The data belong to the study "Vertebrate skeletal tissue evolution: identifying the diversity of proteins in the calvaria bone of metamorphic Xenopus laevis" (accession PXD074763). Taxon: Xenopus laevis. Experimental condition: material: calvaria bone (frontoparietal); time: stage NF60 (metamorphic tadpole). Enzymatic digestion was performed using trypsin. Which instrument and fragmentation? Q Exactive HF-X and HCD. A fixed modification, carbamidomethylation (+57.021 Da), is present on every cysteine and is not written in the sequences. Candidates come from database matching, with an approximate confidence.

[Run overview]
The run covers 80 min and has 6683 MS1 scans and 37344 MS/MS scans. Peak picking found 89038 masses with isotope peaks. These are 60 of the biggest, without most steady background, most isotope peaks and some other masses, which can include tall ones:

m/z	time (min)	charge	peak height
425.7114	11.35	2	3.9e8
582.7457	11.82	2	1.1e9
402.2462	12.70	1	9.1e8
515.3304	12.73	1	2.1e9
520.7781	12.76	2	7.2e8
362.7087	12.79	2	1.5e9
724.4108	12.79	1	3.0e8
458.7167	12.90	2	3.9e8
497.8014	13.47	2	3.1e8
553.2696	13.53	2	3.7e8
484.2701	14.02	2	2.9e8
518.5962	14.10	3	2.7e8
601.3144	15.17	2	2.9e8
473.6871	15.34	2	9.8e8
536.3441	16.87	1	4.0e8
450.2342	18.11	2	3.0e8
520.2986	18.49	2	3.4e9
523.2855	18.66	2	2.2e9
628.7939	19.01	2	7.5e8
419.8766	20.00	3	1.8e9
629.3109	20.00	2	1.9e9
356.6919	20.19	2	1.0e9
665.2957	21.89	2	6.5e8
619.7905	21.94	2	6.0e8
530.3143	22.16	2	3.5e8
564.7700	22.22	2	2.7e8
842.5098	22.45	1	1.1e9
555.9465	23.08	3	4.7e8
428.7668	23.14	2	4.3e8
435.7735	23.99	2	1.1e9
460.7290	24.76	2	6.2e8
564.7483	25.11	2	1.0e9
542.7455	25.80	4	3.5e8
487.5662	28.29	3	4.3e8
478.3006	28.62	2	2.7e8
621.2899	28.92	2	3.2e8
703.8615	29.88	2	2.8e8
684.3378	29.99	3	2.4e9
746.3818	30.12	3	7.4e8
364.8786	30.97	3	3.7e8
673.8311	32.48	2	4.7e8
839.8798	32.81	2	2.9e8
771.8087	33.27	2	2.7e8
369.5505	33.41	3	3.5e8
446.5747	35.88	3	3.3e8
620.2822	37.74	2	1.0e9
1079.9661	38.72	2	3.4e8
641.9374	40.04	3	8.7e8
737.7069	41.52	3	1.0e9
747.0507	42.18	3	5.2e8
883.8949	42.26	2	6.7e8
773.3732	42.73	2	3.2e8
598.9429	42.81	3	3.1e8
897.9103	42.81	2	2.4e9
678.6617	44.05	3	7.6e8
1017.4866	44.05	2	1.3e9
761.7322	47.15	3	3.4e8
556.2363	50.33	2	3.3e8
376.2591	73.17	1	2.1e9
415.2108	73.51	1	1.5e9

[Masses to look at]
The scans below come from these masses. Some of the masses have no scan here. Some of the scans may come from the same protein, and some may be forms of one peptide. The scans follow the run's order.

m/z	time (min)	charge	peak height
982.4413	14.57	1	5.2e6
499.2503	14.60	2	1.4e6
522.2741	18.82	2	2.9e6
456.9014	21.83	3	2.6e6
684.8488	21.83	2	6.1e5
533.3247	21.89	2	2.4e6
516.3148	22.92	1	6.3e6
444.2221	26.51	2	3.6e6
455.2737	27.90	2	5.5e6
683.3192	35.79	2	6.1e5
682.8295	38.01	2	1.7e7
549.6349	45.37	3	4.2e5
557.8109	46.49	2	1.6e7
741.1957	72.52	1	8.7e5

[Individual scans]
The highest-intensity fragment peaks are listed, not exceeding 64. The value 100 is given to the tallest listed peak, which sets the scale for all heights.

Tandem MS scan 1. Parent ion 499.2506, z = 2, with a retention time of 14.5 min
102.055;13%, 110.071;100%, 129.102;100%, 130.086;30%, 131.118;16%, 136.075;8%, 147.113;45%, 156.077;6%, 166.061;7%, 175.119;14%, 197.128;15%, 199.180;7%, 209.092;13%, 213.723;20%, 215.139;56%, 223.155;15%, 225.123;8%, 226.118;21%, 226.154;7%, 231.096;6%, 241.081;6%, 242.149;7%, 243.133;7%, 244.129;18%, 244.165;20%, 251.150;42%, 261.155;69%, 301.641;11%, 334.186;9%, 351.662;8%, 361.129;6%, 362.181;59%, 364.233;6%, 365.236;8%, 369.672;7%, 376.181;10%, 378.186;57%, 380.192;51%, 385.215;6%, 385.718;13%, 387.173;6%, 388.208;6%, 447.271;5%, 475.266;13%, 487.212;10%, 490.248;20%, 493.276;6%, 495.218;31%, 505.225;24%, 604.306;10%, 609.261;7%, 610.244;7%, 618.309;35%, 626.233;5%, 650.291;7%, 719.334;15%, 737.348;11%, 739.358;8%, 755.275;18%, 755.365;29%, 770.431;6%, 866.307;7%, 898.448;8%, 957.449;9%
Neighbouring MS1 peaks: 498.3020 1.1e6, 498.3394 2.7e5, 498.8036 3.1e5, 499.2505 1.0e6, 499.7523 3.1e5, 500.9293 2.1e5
Candidates:
  EIHLEN[Deamidated]NK - 99%
Assigned peaks: {"a1": 102.055, "Imm-H": 110.071, "y1-H2O": 129.102, "y1-NH3": 130.086, "y1": 147.113, "a2": 215.139, "internal IH-CO": 223.155, "b2-H2O": 225.123, "b2": 243.133, "y2-NH3": 244.129, "internal IH": 251.150, "y2": 261.155, "b3-H2O": 362.181, "internal IHL": 364.233, "y6-NH3++": 369.672, "y3": 376.181, "y6++": 378.186, "b3": 380.192, "b4-H2O": 475.266, "y4-H2O": 487.212, "precursor-H2O++": 490.248, "b4": 493.276, "internal HLEN[Deamidated]": 495.218, "y4": 505.225, "b5-H2O": 604.306, "y5": 618.309, "b6-H2O": 719.334, "b6": 737.348, "y6": 755.365}

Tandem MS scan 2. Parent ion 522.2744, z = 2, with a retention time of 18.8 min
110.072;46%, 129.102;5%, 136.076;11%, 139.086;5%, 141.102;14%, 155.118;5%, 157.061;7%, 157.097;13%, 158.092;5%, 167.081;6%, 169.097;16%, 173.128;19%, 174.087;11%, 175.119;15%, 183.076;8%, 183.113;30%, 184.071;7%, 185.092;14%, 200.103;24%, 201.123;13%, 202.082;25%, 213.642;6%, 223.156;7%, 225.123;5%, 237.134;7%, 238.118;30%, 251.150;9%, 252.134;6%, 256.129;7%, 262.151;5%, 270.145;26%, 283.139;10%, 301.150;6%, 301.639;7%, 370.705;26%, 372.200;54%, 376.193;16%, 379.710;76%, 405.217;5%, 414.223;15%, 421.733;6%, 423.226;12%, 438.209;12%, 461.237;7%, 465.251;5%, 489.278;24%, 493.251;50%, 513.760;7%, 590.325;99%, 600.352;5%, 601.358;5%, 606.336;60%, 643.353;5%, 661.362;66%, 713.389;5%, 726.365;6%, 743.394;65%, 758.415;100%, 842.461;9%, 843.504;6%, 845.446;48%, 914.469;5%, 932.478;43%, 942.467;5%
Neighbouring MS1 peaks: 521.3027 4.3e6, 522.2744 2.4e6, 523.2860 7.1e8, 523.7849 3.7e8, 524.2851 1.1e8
Candidates:
  NSVHLGNFR - 99%
Assigned peaks: {"Imm-H": 110.072, "y1-NH3": 158.092, "a2": 174.087, "y1": 175.119, "b2-H2O": 184.071, "b2": 202.082, "b3-H2O": 283.139, "b3": 301.150, "y6++": 372.200, "y7++": 421.733, "b4": 438.209, "y8++": 465.251, "y4": 493.251, "precursor-NH3++": 513.760, "y5": 606.336, "y6-NH3": 726.365, "y6": 743.394, "y7": 842.461}

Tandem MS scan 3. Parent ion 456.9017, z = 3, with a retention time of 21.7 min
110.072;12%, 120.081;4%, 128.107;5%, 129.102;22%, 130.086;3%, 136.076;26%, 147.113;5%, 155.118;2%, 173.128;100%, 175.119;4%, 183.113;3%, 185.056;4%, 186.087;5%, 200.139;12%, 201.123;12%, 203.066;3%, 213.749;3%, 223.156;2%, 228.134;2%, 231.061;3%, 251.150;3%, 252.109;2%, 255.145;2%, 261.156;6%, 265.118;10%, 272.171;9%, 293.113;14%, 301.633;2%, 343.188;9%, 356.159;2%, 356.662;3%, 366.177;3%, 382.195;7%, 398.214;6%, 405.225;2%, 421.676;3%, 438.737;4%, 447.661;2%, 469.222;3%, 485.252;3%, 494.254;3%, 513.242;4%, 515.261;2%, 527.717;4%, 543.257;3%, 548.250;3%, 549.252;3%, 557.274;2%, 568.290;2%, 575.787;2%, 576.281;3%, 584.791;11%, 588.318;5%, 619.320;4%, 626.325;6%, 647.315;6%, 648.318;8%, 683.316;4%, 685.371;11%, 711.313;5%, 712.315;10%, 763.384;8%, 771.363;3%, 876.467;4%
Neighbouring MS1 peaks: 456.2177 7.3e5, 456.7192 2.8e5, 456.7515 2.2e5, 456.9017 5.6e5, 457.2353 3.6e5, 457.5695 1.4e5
Candidates:
  SIYELHLDHNK - 99%
Assigned peaks: {"Imm-H": 110.072, "y1-H2O": 129.102, "y1-NH3": 130.086, "Imm-Y": 136.076, "y1": 147.113, "a2": 173.128, "b2-H2O": 183.113, "b2": 201.123, "internal LH-CO": 223.156, "internal LH": 251.150, "internal HN": 252.109, "y2": 261.156, "internal YE-CO": 265.118, "internal YE": 293.113, "internal HLD": 366.177, "y6++": 382.195, "y3": 398.214, "y7++": 438.737, "y8-H2O++": 494.254, "y4": 513.242, "internal YELH": 543.257, "y9-H2O++": 575.787, "y9-NH3++": 576.281, "y9++": 584.791, "y5": 626.325, "y6": 763.384, "y7": 876.467}

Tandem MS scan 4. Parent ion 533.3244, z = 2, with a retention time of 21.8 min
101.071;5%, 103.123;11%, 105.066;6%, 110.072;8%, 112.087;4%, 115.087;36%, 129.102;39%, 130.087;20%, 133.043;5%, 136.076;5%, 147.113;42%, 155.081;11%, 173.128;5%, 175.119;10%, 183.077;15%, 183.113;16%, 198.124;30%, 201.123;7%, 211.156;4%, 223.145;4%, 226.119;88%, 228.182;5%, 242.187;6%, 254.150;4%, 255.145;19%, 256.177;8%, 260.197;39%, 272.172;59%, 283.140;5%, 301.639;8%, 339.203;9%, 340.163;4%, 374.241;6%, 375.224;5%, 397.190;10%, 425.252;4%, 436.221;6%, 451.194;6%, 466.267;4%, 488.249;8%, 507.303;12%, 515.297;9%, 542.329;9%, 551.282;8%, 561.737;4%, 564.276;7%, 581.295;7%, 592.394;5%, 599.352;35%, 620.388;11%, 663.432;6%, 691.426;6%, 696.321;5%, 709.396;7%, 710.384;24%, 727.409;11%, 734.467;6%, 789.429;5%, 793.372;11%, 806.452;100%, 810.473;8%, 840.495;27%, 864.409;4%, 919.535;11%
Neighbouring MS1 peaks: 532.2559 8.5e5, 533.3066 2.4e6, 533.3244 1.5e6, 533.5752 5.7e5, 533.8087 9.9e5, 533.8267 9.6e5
Candidates:
  RVPPGLADLK - 99%
Assigned peaks: {"Imm-R-NH3": 112.087, "y1-H2O": 129.102, "y1-NH3": 130.087, "y1": 147.113, "a2": 228.182, "y2-H2O": 242.187, "b2": 256.177, "y2": 260.197, "internal PGLA": 339.203, "y3": 375.224, "b5": 507.303, "internal PPGLAD": 551.282, "a6": 592.394, "b6": 620.388, "a7": 663.432, "b7": 691.426, "b8-NH3": 789.429, "b8": 806.452, "y8": 810.473, "b9": 919.535}

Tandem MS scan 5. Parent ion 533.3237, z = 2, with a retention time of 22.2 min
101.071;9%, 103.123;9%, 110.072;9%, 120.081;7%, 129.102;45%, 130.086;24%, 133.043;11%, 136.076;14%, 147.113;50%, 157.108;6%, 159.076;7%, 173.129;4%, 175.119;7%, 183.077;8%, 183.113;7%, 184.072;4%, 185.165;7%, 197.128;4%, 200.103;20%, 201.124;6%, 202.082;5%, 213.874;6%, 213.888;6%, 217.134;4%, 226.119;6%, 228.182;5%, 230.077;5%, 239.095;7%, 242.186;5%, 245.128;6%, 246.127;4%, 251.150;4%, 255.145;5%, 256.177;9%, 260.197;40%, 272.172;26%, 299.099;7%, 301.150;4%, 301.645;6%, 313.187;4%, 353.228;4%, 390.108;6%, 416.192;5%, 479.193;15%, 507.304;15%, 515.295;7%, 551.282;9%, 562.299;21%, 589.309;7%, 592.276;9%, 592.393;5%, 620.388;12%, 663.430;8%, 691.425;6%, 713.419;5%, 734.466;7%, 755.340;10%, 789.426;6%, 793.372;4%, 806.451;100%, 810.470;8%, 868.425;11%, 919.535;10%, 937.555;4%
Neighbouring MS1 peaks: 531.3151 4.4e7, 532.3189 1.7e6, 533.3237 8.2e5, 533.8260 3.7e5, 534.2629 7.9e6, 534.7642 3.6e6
The same precursor as scan 4 and at about the same time. Recurring here: that scan's b5, b6, b7, b8, b9, y1, y2 and y8.
Candidates:
  RVPPGLADLK - 99%
Assigned peaks: {"y1-H2O": 129.102, "y1-NH3": 130.086, "y1": 147.113, "internal VP": 197.128, "a2": 228.182, "y2-H2O": 242.186, "b2": 256.177, "y2": 260.197, "b3": 353.228, "b5": 507.304, "internal PPGLAD": 551.282, "a6": 592.393, "b6": 620.388, "a7": 663.430, "b7": 691.425, "y7": 713.419, "b8-NH3": 789.426, "b8": 806.451, "y8": 810.470, "b9": 919.535}

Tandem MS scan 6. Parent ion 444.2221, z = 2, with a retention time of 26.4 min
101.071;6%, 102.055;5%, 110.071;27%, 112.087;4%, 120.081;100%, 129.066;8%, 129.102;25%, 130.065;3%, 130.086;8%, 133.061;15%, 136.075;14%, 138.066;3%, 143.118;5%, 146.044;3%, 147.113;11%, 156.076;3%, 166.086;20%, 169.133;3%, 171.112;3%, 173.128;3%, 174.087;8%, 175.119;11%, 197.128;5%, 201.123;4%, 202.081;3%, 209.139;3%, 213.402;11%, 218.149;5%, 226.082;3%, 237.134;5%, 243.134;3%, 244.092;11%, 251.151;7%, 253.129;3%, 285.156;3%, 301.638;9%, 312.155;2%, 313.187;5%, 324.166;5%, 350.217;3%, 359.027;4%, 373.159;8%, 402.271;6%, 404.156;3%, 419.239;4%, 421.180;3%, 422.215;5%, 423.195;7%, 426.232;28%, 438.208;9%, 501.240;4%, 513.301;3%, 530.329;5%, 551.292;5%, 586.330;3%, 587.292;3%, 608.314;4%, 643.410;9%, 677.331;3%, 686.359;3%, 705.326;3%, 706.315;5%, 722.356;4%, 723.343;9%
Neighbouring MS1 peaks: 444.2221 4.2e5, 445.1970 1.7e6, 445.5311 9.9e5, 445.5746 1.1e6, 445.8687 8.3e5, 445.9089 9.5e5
Relative to scan 2, the neutral mass is about 156.10 Da lighter. The peaks in common include that scan's b2 and b4. Moved by the same mass: scan 2's y6 to 587.292 (y5 here), y7 to 686.359 (y6 here).
Candidates:
  NSVHLGNF - 85%
Assigned peaks: {"Imm-H": 110.071, "Imm-F": 120.081, "y1": 166.086, "a2": 174.087, "b2": 202.081, "internal LGN": 285.156, "internal SVH": 324.166, "internal VHL": 350.217, "b4-NH3": 421.180, "internal HLGN": 422.215, "b4": 438.208, "b5": 551.292, "y5": 587.292, "b6": 608.314, "y6": 686.359, "b7-NH3": 705.326, "b7": 722.356}

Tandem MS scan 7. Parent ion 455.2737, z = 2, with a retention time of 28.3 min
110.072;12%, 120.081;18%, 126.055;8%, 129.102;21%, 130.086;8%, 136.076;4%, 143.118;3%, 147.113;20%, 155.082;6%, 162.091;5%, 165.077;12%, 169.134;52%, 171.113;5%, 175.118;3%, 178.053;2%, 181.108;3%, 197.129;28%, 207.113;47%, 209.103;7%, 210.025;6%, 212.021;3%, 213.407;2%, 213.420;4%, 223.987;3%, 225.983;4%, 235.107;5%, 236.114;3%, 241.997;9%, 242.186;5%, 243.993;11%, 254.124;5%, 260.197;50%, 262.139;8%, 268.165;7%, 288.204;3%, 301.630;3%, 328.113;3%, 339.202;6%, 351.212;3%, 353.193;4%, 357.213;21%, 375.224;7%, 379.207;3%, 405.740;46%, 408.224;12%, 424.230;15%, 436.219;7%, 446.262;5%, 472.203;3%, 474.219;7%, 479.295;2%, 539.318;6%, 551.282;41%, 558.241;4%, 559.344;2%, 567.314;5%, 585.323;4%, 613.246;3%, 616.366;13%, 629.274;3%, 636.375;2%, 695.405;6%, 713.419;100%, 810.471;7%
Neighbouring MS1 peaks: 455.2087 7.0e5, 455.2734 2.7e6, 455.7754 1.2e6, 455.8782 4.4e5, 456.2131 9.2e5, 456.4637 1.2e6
Against scan 5, the neutral mass is about 156.10 Da lighter. Shared peaks include scan 5's y1, y2, y7 and y8. Moved by the same mass: scan 5's b3 to 197.129 (b2 here).
Candidates:
  VPPGLADLK - 99%
Assigned peaks: {"y1-H2O": 129.102, "y1-NH3": 130.086, "internal GL-CO": 143.118, "y1": 147.113, "internal PG": 155.082, "a2": 169.134, "internal GL": 171.113, "b2": 197.129, "y2-H2O": 242.186, "y2": 260.197, "internal PGL": 268.165, "internal PGLA": 339.202, "y7++": 357.213, "y3": 375.224, "y8++": 405.740, "y4": 446.262, "internal PPGLAD": 551.282, "y5": 559.344, "internal PGLADL": 567.314, "y6": 616.366, "y7-H2O": 695.405, "y7": 713.419, "y8": 810.471}

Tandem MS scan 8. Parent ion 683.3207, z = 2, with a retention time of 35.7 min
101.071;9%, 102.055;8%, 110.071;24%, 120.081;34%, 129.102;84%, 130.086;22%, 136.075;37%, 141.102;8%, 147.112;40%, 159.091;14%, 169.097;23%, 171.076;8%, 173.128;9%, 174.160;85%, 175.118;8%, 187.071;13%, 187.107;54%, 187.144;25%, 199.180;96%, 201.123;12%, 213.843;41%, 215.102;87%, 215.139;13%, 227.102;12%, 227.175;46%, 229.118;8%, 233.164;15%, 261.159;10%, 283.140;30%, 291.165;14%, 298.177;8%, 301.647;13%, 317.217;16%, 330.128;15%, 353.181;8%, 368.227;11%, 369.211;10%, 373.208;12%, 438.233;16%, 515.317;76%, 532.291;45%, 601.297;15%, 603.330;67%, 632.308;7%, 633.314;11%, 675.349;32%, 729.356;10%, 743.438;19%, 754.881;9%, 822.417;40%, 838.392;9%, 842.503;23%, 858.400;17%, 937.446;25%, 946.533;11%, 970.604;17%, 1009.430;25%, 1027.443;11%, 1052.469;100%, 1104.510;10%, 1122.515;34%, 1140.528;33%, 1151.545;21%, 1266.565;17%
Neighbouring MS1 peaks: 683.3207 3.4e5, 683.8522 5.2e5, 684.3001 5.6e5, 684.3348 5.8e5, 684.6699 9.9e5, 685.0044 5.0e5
Candidates:
  VDVN[Deamidated]DFCPTGLK - 99%
Assigned peaks: {"Imm-F": 120.081, "y1-H2O": 129.102, "y1-NH3": 130.086, "y1": 147.112, "a2": 187.107, "b2": 215.102, "y3": 317.217, "internal DVN[Deamidated]": 330.128, "internal PTGL": 369.211, "y5": 515.317, "y6": 675.349, "y7": 822.417, "y8": 937.446, "y9": 1052.469, "y10": 1151.545, "y11": 1266.565}

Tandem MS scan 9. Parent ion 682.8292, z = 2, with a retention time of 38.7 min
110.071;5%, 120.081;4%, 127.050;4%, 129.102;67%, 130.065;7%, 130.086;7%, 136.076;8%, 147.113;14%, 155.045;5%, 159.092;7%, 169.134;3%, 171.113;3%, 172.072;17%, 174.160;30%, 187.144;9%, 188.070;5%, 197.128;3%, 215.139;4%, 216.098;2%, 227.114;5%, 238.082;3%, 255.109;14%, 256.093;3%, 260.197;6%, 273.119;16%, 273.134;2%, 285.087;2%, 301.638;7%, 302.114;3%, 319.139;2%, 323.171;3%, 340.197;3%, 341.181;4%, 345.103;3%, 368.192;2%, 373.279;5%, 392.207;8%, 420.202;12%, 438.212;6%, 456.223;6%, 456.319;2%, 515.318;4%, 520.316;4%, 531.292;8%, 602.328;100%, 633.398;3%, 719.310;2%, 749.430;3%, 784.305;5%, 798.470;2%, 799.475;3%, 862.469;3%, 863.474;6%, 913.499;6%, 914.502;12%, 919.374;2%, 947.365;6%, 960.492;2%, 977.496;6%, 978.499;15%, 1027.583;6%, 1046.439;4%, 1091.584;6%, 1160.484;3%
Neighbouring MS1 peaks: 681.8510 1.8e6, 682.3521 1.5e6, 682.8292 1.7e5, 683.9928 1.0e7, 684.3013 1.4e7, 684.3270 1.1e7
Candidates:
  VDVNDFCPTGLK - 90%
Assigned peaks: {"Imm-F": 120.081, "y1-H2O": 129.102, "y1-NH3": 130.086, "y1": 147.113, "y2": 260.197, "y5": 515.318}

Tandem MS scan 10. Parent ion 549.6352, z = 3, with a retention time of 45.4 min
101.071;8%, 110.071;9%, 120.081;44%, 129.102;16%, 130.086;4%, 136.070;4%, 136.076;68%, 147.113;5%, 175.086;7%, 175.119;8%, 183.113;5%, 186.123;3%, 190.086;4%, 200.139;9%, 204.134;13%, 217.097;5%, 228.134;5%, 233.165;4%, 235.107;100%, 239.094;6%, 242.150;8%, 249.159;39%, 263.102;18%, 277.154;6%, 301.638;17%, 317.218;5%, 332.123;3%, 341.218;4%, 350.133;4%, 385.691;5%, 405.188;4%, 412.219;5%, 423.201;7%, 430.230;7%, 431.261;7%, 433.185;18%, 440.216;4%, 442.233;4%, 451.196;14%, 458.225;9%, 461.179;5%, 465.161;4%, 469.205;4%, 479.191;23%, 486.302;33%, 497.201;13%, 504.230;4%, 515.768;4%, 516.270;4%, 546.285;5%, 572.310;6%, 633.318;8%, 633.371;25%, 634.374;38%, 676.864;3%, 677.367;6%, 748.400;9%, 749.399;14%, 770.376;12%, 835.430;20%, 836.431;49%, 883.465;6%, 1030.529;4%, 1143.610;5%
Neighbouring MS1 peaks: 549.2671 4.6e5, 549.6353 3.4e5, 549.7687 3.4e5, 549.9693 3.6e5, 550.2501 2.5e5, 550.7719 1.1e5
Candidates:
  YLQVLFLHSN[Deamidated]NIGK - 95%
  YLQVLFLHSNN[Deamidated]IGK - 5%
These differ only in where the modification sits.
Assigned peaks (top candidate): {"Imm-Q": 101.071, "Imm-H": 110.071, "Imm-F": 120.081, "y1-H2O": 129.102, "y1-NH3": 130.086, "Imm-Y": 136.076, "y1": 147.113, "y2-H2O": 186.123, "y2": 204.134, "a2": 249.159, "b2": 277.154, "y3": 317.218, "internal LQV": 341.218, "y7++": 385.691, "y4": 431.261, "y8++": 442.233, "y9++": 515.768, "y9++ isotope": 516.270, "y5": 546.285, "y10++": 572.310, "y6": 633.318, "y12-H2O++": 676.864, "y12-NH3++": 677.367, "y7": 770.376, "y8": 883.465, "y9": 1030.529, "y10": 1143.610}

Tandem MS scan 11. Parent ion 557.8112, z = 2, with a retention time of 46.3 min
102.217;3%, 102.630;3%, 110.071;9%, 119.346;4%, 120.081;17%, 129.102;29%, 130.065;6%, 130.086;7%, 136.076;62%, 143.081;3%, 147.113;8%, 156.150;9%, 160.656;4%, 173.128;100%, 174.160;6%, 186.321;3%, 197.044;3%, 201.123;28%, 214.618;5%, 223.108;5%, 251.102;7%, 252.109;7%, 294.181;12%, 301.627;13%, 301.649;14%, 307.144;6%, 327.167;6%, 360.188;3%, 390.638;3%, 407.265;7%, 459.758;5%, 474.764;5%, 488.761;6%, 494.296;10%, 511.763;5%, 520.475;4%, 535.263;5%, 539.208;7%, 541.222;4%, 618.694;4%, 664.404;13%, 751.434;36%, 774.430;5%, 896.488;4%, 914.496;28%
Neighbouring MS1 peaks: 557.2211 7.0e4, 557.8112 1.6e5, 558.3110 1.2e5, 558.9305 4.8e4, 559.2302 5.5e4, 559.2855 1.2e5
Candidates:
  SLYSGISLFK - 99%
Assigned peaks: {"Imm-F": 120.081, "y1-H2O": 129.102, "y1-NH3": 130.086, "Imm-Y": 136.076, "y1": 147.113, "a2": 173.128, "b2": 201.123, "internal YS-CO": 223.108, "internal YS": 251.102, "y2": 294.181, "y3": 407.265, "y4": 494.296, "y6": 664.404, "y7": 751.434, "y8-H2O": 896.488, "y8": 914.496}

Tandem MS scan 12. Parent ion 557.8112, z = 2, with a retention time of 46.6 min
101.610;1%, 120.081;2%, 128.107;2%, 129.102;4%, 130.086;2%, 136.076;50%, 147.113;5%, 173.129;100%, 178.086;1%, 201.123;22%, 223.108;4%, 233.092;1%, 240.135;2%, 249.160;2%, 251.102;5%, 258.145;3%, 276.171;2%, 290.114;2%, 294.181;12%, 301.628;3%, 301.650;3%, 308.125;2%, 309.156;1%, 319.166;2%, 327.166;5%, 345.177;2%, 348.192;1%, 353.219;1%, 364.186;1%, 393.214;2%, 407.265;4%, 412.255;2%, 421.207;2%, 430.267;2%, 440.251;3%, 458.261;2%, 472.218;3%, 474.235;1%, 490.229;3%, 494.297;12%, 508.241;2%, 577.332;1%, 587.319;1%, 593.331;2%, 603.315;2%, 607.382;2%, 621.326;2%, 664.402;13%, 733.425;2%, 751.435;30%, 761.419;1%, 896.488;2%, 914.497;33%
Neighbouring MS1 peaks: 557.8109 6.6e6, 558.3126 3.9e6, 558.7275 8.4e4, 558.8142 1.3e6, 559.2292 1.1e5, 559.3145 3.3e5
The same precursor as scan 11 and at about the same time. The peaks in common include scan 11's b2, y1, y2, y3, y4, y6, y7 and y8.
Candidates:
  SLYSGISLFK - 99%
Assigned peaks: {"Imm-F": 120.081, "y1-H2O": 129.102, "y1-NH3": 130.086, "Imm-Y": 136.076, "y1": 147.113, "a2": 173.129, "b2": 201.123, "internal YS-CO": 223.108, "internal YS-H2O": 233.092, "internal SGI-H2O": 240.135, "internal YS": 251.102, "internal SGI": 258.145, "y2-H2O": 276.171, "internal YSG-H2O": 290.114, "y2": 294.181, "internal YSG": 308.125, "internal SGIS": 345.177, "internal SLF": 348.192, "b3": 364.186, "y3": 407.265, "internal LYSG": 421.207, "b5-H2O": 490.229, "y4": 494.297, "b5": 508.241, "a6": 593.331, "b6-H2O": 603.315, "y5": 607.382, "b6": 621.326, "y6": 664.402, "y7-H2O": 733.425, "y7": 751.435, "y8-H2O": 896.488, "y8": 914.497}

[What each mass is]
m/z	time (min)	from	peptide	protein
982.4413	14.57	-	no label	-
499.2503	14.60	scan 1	EIHLEN[Deamidated]NK	aspn.L
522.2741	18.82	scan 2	NSVHLGNFR	aspn.L
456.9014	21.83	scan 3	SIYELHLDHNK	aspn.L (or a close relative)
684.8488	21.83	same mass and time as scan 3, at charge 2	SIYELHLDHNK	aspn.L (or a close relative)
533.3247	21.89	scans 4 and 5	RVPPGLADLK	aspn.L
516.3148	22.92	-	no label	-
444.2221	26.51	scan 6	NSVHLGNF	aspn.L
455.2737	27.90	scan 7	VPPGLADLK	aspn.L
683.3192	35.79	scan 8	VDVN[Deamidated]DFCPTGLK	aspn.L
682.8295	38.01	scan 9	VDVNDFCPTGLK	aspn.L
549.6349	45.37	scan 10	YLQVLFLHSN[Deamidated]NIGK (site uncertain)	aspn.L
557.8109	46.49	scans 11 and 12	SLYSGISLFK	aspn.L
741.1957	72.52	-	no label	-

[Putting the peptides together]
- Scans 1, 2, 3, 4, 5, 6, 7, 8, 9, 10, 11 and 12: 9 peptides of Asporin L homeolog (aspn.L, Q5XHD6). These scans cover residues 241-251, 292-299, 302-337, 341-350 and 370-378 of its 379 residues. 1 of the peptides could also come from a close relative.